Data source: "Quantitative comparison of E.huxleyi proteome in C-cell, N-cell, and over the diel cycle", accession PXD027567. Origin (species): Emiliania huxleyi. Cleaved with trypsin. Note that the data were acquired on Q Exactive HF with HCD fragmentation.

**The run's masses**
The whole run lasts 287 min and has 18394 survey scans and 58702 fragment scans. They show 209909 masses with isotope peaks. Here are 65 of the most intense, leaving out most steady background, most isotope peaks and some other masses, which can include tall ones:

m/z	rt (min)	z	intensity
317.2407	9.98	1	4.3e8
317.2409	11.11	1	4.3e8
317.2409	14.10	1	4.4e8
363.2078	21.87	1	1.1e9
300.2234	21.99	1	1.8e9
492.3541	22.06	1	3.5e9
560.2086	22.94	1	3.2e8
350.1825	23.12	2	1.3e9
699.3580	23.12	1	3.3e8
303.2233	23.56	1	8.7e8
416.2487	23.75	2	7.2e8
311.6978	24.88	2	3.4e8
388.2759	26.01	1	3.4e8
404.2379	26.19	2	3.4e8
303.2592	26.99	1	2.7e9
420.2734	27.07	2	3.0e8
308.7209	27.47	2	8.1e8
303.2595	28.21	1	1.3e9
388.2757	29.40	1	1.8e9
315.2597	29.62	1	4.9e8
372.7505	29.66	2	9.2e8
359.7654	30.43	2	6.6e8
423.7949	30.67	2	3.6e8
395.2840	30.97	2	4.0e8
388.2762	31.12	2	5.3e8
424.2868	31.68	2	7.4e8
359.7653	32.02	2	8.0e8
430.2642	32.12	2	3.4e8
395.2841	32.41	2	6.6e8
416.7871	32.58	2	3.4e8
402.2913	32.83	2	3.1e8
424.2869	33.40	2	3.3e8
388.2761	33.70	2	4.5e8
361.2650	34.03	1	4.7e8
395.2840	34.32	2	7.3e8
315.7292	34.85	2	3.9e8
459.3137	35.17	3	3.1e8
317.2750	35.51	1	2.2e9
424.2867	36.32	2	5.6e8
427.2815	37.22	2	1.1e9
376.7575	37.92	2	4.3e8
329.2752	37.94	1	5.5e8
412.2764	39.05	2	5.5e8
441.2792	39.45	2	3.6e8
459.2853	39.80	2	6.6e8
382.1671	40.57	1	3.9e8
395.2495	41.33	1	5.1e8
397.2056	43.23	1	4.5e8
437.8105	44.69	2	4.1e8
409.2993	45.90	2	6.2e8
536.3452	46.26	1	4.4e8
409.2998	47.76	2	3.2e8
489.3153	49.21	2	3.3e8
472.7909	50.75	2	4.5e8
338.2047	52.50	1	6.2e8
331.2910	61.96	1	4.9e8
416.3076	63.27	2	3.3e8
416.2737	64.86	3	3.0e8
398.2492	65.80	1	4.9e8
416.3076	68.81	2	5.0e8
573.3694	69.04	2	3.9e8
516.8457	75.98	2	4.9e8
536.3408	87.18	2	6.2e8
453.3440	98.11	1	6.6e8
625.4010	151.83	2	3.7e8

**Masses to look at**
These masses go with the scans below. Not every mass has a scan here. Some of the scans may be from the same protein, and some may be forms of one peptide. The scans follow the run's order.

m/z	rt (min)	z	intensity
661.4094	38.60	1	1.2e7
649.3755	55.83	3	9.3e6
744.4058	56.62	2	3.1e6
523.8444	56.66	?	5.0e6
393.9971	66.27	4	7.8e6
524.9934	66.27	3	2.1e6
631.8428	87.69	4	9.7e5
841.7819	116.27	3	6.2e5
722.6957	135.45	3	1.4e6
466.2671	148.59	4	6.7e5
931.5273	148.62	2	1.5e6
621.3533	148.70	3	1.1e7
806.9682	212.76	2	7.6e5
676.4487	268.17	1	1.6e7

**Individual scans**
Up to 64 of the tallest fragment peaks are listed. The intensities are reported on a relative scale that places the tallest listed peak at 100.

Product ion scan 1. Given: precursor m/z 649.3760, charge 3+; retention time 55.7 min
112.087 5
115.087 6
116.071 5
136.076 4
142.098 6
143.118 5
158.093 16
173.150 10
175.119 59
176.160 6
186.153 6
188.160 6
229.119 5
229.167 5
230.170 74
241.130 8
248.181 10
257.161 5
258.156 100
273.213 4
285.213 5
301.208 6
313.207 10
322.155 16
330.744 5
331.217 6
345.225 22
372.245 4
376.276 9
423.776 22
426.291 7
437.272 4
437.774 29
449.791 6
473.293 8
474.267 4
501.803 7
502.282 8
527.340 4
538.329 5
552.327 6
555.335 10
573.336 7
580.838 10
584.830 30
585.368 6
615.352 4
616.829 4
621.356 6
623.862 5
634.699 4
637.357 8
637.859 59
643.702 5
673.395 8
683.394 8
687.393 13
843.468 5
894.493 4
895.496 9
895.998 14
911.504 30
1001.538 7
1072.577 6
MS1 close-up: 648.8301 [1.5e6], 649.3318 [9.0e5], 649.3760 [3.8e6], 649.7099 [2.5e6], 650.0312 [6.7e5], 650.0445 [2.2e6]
Putative peptide: [+229.1629]-TK[+229.1629]GEAGTGNVVEAVR, 99%
Protein: pyridoxal 5'-phosphate synthase (glutamine hydrolyzing) (EMIHUDRAFT_426056, R1BXE3)
Marked peaks:
- y1, 175.12
- y3, 345.23
- y4, 474.27
- y5, 573.34
- y8, 843.47
- y10, 1001.54
- y11, 1072.58
- b1, 331.22
- b4^2, 437.77
- b5^2, 473.29
- b6^2, 501.80
- b7^2, 552.33
- b8^2, 580.84
- b9^2, 637.86
- b10^2, 687.39
- y1-17, 158.09
- y2-17, 257.16
- precursor-17^3, 643.70
- immonium R-17, 112.09
- intact tag, 230.17

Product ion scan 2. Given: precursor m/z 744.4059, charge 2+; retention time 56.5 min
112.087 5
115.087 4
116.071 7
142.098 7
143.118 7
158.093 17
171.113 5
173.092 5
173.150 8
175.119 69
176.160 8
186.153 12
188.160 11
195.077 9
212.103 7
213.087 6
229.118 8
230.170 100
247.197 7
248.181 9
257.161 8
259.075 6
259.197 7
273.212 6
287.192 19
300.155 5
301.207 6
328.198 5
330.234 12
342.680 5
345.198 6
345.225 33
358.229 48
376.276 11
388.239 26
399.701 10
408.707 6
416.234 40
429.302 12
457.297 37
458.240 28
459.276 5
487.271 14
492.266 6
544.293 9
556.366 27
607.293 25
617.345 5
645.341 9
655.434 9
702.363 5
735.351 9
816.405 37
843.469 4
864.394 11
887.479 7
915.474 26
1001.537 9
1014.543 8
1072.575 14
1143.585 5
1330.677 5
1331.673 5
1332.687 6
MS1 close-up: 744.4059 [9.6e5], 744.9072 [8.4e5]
Against scan 1, the neutral mass is about 458.31 Da lighter. Recurring here: scan 1's y1, y3, y8, y10 and y11.
Putative peptide: [+229.1629]-GEAGTGNVVEAVR, 99%
Protein: pyridoxal 5'-phosphate synthase (glutamine hydrolyzing) (EMIHUDRAFT_426056, R1BXE3)
Marked peaks:
- y1, 175.12
- y3, 345.23
- y8, 843.47
- y10, 1001.54
- y11, 1072.58
- b1, 287.19
- b2, 416.23
- b3, 487.27
- b4, 544.29
- b5, 645.34
- b6, 702.36
- b7, 816.41
- b8, 915.47
- b9, 1014.54
- b10, 1143.59
- y1-17, 158.09
- y2-17, 257.16
- y3-17, 328.20
- y10-18^2, 492.27
- a1, 259.20
- a2, 388.24
- a3, 459.28
- a5, 617.35
- a8, 887.48
- AV-28 internal, 143.12
- AV internal, 171.11
- VE internal, 229.12
- VEA internal, 300.16
- immonium R-17, 112.09
- intact tag, 230.17

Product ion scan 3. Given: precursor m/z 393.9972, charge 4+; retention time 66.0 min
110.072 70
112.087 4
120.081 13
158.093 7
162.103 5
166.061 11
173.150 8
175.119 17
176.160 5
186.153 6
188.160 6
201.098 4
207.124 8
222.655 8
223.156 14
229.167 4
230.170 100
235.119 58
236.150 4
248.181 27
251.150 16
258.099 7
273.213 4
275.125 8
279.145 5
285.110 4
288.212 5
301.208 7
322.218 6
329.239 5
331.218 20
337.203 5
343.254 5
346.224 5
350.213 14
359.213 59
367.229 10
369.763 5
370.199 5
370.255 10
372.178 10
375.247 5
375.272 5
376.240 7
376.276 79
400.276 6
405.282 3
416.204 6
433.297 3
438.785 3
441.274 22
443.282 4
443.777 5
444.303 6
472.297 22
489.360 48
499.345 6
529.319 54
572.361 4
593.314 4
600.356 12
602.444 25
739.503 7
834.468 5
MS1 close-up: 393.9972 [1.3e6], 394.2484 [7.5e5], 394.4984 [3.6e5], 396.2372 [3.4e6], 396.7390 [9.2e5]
Putative peptide: [+229.1629]-EIGAPHHLLK[+229.1629], 99%
Protein: pyridoxal 5'-phosphate synthase (glutamine hydrolyzing) (EMIHUDRAFT_426056, R1BXE3)
Marked peaks:
- y1, 376.28
- y2, 489.36
- y3, 602.44
- y4, 739.50
- y4^2, 370.26
- y5^2, 438.79
- b1, 359.21
- b2, 472.30
- b3, 529.32
- b4, 600.36
- b6, 834.47
- a1, 331.22
- a2, 444.30
- a4, 572.36
- PH-28 internal, 207.12
- HL-28 internal, 223.16
- PH internal, 235.12
- HL internal, 251.15
- HH internal, 275.13
- PHH internal, 372.18
- immonium H, 110.07
- intact tag, 230.17

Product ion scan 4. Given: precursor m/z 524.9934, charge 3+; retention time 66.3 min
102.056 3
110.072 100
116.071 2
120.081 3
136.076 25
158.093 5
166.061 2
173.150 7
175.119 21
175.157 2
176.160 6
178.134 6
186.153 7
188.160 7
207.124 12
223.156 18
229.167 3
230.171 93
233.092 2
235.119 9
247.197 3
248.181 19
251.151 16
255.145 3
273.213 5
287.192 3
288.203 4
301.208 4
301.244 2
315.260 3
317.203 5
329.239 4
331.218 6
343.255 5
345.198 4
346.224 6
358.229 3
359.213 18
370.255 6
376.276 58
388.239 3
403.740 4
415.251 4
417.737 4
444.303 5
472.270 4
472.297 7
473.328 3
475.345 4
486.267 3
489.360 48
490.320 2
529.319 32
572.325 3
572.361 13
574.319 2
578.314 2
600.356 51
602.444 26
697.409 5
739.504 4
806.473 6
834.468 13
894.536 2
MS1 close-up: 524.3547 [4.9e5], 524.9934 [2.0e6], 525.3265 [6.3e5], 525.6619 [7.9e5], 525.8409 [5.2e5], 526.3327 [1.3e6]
The same neutral mass as scan 3, at another charge and at about the same time. Recurring here: scan 3's b3, b4, b6, y1, y2, y3, y4 and y4^2.
Putative peptide: [+229.1629]-EIGAPHHLLK[+229.1629], 99%
Protein: pyridoxal 5'-phosphate synthase (glutamine hydrolyzing) (EMIHUDRAFT_426056, R1BXE3)
Marked peaks:
- y1, 376.28
- y2, 489.36
- y3, 602.44
- y4, 739.50
- y4^2, 370.26
- b1, 359.21
- b2, 472.30
- b3, 529.32
- b4, 600.36
- b5, 697.41
- b6, 834.47
- b6^2, 417.74
- b7^2, 486.27
- a1, 331.22
- a2, 444.30
- a4, 572.36
- a6, 806.47
- PH-28 internal, 207.12
- HL-28 internal, 223.16
- PH internal, 235.12
- HL internal, 251.15
- immonium E, 102.06
- immonium H, 110.07
- intact tag, 230.17

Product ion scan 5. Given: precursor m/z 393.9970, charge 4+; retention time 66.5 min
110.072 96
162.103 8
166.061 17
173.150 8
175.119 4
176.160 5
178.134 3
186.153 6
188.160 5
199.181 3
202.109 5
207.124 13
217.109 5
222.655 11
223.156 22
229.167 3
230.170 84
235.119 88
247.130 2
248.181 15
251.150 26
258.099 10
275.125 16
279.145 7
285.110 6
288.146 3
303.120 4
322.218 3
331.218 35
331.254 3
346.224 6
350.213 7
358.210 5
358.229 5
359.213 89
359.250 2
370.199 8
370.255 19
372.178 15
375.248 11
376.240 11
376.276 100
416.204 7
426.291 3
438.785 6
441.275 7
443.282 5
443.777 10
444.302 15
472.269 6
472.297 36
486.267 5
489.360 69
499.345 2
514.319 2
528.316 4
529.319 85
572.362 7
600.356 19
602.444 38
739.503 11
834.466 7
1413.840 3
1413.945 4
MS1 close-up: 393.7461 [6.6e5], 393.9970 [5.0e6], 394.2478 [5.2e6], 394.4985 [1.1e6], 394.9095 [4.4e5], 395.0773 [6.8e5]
Same neutral mass as scan 4, at another charge and at about the same time. Shared peaks include scan 4's b4, b6, b7^2, y1, y2, y3, y4 and y4^2.
Putative peptide: [+229.1629]-EIGAPHHLLK[+229.1629], 99%
Protein: pyridoxal 5'-phosphate synthase (glutamine hydrolyzing) (EMIHUDRAFT_426056, R1BXE3)
Marked peaks:
- y1, 376.28
- y2, 489.36
- y3, 602.44
- y4, 739.50
- y4^2, 370.26
- y5^2, 438.79
- b1, 359.21
- b2, 472.30
- b3, 529.32
- b4, 600.36
- b6, 834.47
- b7^2, 486.27
- y1-17, 359.25
- y7-17^2, 514.32
- a1, 331.22
- a2, 444.30
- a4, 572.36
- PH-28 internal, 207.12
- HL-28 internal, 223.16
- PH internal, 235.12
- HH-28 internal, 247.13
- HL internal, 251.15
- HH internal, 275.13
- PHH internal, 372.18
- immonium H, 110.07
- intact tag, 230.17

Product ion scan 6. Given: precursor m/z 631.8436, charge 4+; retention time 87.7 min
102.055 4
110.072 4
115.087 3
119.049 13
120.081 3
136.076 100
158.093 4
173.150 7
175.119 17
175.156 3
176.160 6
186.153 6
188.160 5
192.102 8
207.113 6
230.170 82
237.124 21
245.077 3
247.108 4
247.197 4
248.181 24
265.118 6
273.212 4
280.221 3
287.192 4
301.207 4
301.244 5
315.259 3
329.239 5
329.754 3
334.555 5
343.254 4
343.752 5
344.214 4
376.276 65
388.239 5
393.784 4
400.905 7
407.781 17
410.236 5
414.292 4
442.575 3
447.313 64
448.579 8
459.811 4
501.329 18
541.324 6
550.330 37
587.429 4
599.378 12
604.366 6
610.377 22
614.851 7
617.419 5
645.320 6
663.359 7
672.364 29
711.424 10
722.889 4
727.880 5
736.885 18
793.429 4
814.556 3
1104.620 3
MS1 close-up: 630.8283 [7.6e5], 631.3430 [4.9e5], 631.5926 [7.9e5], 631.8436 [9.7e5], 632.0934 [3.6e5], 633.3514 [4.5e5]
Putative peptide: [+229.1629]-K[+229.1629]VQSM[+15.9949]DEDELYTYAK[+229.1629] at M+1, 90%
Protein: pyridoxal 5'-phosphate synthase (glutamine hydrolyzing) (EMIHUDRAFT_426056, R1BXE3)
Marked peaks:
- y1, 376.28
- y2, 447.31
- y3, 610.38
- y4, 711.42
- b1, 587.43
- b2^2, 343.75
- b3, 814.56
- b3^2, 407.78
- immonium E, 102.06
- immonium Y, 136.08
- intact tag, 230.17

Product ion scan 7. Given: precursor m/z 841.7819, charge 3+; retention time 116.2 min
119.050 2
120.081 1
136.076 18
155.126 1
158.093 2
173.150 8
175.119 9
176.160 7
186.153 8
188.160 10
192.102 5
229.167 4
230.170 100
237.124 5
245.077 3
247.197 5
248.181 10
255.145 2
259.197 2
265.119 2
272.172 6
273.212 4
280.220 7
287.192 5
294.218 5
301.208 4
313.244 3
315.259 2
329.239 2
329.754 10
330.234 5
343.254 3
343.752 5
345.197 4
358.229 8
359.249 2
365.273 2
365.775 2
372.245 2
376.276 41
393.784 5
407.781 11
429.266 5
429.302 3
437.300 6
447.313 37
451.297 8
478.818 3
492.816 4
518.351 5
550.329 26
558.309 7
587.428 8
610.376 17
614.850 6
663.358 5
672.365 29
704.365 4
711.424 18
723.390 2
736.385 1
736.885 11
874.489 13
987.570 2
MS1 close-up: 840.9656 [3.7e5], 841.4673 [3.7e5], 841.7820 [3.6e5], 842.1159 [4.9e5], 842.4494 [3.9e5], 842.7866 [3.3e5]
Putative peptide: [+229.1629]-K[+229.1629]VQSM[+15.9949]DEDELYTYAK[+229.1629], 99%
Protein: pyridoxal 5'-phosphate synthase (glutamine hydrolyzing) (EMIHUDRAFT_426056, R1BXE3)
Marked peaks:
- y1, 376.28
- y2, 447.31
- y3, 610.38
- y4, 711.42
- y5, 874.49
- y6, 987.57
- b1, 587.43
- b1^2, 294.22
- b2^2, 343.75
- b3^2, 407.78
- b4^2, 451.30
- b8^2, 704.37
- y1-17, 359.25
- y2-18, 429.30
- immonium Y, 136.08
- intact tag, 230.17

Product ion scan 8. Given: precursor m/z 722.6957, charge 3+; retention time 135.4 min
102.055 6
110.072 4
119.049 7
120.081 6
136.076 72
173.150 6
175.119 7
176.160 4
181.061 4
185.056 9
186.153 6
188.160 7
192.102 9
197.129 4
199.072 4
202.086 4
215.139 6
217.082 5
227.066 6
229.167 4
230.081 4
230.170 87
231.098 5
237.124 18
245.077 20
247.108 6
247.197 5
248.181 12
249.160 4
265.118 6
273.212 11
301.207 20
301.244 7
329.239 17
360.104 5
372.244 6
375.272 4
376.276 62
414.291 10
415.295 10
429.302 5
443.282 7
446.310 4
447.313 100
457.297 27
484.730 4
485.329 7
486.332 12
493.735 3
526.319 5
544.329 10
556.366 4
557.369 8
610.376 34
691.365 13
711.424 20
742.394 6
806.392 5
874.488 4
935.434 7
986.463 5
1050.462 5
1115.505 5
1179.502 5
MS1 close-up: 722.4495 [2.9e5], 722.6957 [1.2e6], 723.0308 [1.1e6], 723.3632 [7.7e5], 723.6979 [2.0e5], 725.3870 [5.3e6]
Relative to scan 7, the neutral mass is about 357.26 Da lighter. The peaks in common include scan 7's y1, y2, y3, y4 and y5.
Putative peptide: [+229.1629]-VQSM[+15.9949]DEDELYTYAK[+229.1629], 99%
Protein: pyridoxal 5'-phosphate synthase (glutamine hydrolyzing) (EMIHUDRAFT_426056, R1BXE3)
Marked peaks:
- y1, 376.28
- y2, 447.31
- y3, 610.38
- y4, 711.42
- y5, 874.49
- b1, 329.24
- b2, 457.30
- b3, 544.33
- b4, 691.37
- b5, 806.39
- b6, 935.43
- b7, 1050.46
- b8, 1179.50
- b3-18, 526.32
- b5-64, 742.39
- b7-64, 986.46
- b8-64, 1115.51
- a1, 301.24
- a2, 429.30
- DE-28 internal, 217.08
- DE-18 internal, 227.07
- YT-28 internal, 237.12
- DE internal, 245.08
- YT-18 internal, 247.11
- YT internal, 265.12
- DED internal, 360.10
- immonium E, 102.06
- immonium Y, 136.08
- intact tag, 230.17

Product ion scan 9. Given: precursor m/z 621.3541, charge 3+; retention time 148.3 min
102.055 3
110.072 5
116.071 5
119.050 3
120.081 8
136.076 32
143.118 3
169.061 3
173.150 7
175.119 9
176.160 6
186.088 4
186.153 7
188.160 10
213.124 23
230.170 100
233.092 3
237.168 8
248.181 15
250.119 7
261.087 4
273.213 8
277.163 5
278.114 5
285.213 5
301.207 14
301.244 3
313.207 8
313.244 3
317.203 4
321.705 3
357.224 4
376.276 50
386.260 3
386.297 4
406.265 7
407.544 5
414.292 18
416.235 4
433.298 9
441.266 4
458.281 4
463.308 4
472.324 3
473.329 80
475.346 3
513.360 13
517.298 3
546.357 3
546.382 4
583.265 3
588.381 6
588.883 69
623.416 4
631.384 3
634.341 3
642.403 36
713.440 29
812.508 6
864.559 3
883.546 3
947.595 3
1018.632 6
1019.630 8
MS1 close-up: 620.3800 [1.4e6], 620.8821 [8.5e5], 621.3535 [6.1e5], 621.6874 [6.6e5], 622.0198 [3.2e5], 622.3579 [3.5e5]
Putative peptide: [+229.1629]-AIVEAVANYNDPK[+229.1629], 99%
Protein: pyridoxal 5'-phosphate synthase (glutamine hydrolyzing) (EMIHUDRAFT_426056, R1BXE3)
Marked peaks:
- y1, 376.28
- y2, 473.33
- y2^2, 237.17
- b1, 301.21
- b2, 414.29
- b3, 513.36
- b4, 642.40
- b5, 713.44
- b6, 812.51
- b7, 883.55
- a1, 273.21
- a2, 386.30
- AN internal, 186.09
- NY-28 internal, 250.12
- NY internal, 278.11
- immonium E, 102.06
- immonium Y, 136.08
- intact tag, 230.17

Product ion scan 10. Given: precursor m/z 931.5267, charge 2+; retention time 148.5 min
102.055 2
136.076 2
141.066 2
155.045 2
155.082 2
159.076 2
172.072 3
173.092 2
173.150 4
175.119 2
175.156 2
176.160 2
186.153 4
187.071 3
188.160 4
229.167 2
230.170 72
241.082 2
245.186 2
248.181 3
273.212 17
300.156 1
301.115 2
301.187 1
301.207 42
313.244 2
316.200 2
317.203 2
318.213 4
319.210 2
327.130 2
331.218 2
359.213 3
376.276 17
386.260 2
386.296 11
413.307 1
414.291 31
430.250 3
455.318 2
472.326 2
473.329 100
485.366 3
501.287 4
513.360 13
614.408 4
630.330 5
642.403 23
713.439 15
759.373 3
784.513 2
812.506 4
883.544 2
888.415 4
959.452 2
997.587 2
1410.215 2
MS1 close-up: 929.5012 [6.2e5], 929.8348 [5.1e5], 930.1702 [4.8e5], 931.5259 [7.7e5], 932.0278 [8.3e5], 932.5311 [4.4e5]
The same neutral mass as scan 9, in a different charge state and at about the same time. Recurring here: that scan's b2, b3, b4, b5, b6, b7, y1 and y2.
Putative peptide: [+229.1629]-AIVEAVANYNDPK[+229.1629], 99%
Protein: pyridoxal 5'-phosphate synthase (glutamine hydrolyzing) (EMIHUDRAFT_426056, R1BXE3)
Marked peaks:
- y1, 376.28
- y2, 473.33
- b1, 301.21
- b2, 414.29
- b3, 513.36
- b4, 642.40
- b5, 713.44
- b6, 812.51
- b7, 883.54
- b8, 997.59
- y2-18, 455.32
- a1, 273.21
- a2, 386.30
- a3, 485.37
- a4, 614.41
- a6, 784.51
- VEA internal, 300.16
- NDP internal, 327.13
- immonium E, 102.06
- immonium Y, 136.08
- intact tag, 230.17

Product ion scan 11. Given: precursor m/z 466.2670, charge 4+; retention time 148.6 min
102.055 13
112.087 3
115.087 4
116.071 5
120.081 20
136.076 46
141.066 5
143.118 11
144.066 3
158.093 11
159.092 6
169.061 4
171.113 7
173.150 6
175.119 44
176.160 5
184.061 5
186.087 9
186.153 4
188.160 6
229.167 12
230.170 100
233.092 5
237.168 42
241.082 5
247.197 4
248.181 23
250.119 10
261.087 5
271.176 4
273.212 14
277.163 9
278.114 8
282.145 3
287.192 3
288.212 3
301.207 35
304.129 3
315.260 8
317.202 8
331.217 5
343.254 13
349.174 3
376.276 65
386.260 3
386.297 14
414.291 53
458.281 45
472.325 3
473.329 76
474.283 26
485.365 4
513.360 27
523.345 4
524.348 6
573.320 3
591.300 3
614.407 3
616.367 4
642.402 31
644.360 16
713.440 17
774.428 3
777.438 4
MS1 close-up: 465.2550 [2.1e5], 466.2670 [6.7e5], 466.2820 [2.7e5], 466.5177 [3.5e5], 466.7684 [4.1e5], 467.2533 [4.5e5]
Same neutral mass as scan 10, at another charge and at about the same time. Shared peaks include that scan's b1, b2, b3, b4, b5, y1 and y2.
Putative peptide: [+229.1629]-AIVEAVANYNDPK[+229.1629], 99%
Protein: pyridoxal 5'-phosphate synthase (glutamine hydrolyzing) (EMIHUDRAFT_426056, R1BXE3)
Marked peaks:
- y1, 376.28
- y2, 473.33
- y2^2, 237.17
- b1, 301.21
- b2, 414.29
- b3, 513.36
- b4, 642.40
- b5, 713.44
- a1, 273.21
- a2, 386.30
- a3, 485.37
- a4, 614.41
- AV-28 internal, 143.12
- AN-28 internal, 158.09
- AV internal, 171.11
- AN internal, 186.09
- NY-28 internal, 250.12
- NY internal, 278.11
- immonium E, 102.06
- immonium Y, 136.08
- intact tag, 230.17

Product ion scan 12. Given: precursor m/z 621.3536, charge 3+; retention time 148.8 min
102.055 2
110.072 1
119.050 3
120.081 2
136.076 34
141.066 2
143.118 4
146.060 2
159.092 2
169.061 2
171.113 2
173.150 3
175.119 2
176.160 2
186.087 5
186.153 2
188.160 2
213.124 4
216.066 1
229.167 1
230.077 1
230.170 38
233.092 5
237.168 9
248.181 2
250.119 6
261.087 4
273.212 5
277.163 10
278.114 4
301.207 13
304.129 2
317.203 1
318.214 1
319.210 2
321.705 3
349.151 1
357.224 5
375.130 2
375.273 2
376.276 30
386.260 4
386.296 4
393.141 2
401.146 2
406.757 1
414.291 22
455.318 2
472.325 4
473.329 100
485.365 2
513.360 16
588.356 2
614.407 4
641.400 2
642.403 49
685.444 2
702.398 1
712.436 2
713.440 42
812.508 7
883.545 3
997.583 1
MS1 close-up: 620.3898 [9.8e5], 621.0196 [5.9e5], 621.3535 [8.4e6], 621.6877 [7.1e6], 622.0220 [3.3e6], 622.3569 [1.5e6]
The same neutral mass as scan 11, in a different charge state and at about the same time. Recurring here: scan 11's b1, b2, b3, b4, b5, y1, y2 and y2^2.
Putative peptide: [+229.1629]-AIVEAVANYNDPK[+229.1629], 99%
Protein: pyridoxal 5'-phosphate synthase (glutamine hydrolyzing) (EMIHUDRAFT_426056, R1BXE3)
Marked peaks:
- y1, 376.28
- y2, 473.33
- y2^2, 237.17
- y3, 588.36
- y4, 702.40
- b1, 301.21
- b2, 414.29
- b3, 513.36
- b4, 642.40
- b5, 713.44
- b6, 812.51
- b7, 883.55
- b8, 997.58
- y2-18, 455.32
- a1, 273.21
- a2, 386.30
- a3, 485.37
- a4, 614.41
- a5, 685.44
- AV-28 internal, 143.12
- AV internal, 171.11
- AN internal, 186.09
- ND internal, 230.08
- NY-28 internal, 250.12
- NY internal, 278.11
- ANY internal, 349.15
- YND internal, 393.14
- immonium E, 102.06
- immonium Y, 136.08
- intact tag, 230.17

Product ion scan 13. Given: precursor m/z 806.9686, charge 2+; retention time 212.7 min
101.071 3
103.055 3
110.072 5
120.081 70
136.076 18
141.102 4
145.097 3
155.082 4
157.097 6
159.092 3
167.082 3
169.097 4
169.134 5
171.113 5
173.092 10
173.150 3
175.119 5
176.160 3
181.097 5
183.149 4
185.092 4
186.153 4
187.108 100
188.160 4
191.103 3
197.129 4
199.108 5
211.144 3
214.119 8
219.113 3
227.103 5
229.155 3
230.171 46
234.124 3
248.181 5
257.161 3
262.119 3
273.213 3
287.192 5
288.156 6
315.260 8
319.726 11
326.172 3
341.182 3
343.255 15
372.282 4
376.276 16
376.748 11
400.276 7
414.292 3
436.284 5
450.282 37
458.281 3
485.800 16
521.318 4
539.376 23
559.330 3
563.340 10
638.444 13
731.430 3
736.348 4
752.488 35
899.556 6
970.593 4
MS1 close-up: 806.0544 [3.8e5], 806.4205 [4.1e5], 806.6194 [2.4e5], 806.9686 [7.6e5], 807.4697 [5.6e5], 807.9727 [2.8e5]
Putative peptide: [+229.1629]-LPVVNFAAGGVATPA, 99%
Protein: pyridoxal 5'-phosphate synthase (glutamine hydrolyzing) (EMIHUDRAFT_426056, R1BXE3)
Marked peaks:
- y2, 187.11
- y3, 288.16
- b1, 343.26
- b3, 539.38
- b4, 638.44
- b5, 752.49
- b6, 899.56
- b7, 970.59
- y2-18, 169.10
- y4-18, 341.18
- a1, 315.26
- AT-28 internal, 145.10
- AT-18 internal, 155.08
- GV internal, 157.10
- PV-28 internal, 169.13
- VA internal, 171.11
- AT internal, 173.09
- TP-18 internal, 181.10
- PV internal, 197.13
- TP internal, 199.11
- VN internal, 214.12
- FA internal, 219.11
- NF-28 internal, 234.12
- NF internal, 262.12
- immonium F, 120.08
- intact tag, 230.17

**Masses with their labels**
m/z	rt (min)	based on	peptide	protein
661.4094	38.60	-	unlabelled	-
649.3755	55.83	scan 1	[+229.1629]-TK[+229.1629]GEAGTGNVVEAVR	pyridoxal 5'-phosphate synthase (glutamine hydrolyzing) (R1BXE3)
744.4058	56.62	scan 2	[+229.1629]-GEAGTGNVVEAVR	pyridoxal 5'-phosphate synthase (glutamine hydrolyzing) (R1BXE3)
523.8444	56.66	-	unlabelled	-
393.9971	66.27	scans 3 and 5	[+229.1629]-EIGAPHHLLK[+229.1629]	pyridoxal 5'-phosphate synthase (glutamine hydrolyzing) (R1BXE3)
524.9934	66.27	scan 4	[+229.1629]-EIGAPHHLLK[+229.1629]	pyridoxal 5'-phosphate synthase (glutamine hydrolyzing) (R1BXE3)
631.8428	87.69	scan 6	[+229.1629]-K[+229.1629]VQSM[+15.9949]DEDELYTYAK[+229.1629] at M+1	pyridoxal 5'-phosphate synthase (glutamine hydrolyzing) (R1BXE3)
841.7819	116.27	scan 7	[+229.1629]-K[+229.1629]VQSM[+15.9949]DEDELYTYAK[+229.1629]	pyridoxal 5'-phosphate synthase (glutamine hydrolyzing) (R1BXE3)
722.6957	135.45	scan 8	[+229.1629]-VQSM[+15.9949]DEDELYTYAK[+229.1629]	pyridoxal 5'-phosphate synthase (glutamine hydrolyzing) (R1BXE3)
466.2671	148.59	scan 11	[+229.1629]-AIVEAVANYNDPK[+229.1629]	pyridoxal 5'-phosphate synthase (glutamine hydrolyzing) (R1BXE3)
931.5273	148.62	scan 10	[+229.1629]-AIVEAVANYNDPK[+229.1629]	pyridoxal 5'-phosphate synthase (glutamine hydrolyzing) (R1BXE3)
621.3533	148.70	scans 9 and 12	[+229.1629]-AIVEAVANYNDPK[+229.1629]	pyridoxal 5'-phosphate synthase (glutamine hydrolyzing) (R1BXE3)
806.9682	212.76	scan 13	[+229.1629]-LPVVNFAAGGVATPA	pyridoxal 5'-phosphate synthase (glutamine hydrolyzing) (R1BXE3)
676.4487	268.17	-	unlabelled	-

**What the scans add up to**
- Scans 1, 2, 3, 4, 5, 6, 7, 8, 9, 10, 11, 12 and 13: 7 peptides of pyridoxal 5'-phosphate synthase (glutamine hydrolyzing) (EMIHUDRAFT_426056, R1BXE3). These scans cover residues 149-163, 174-198, 206-220 and 251-263 of its 312 residues.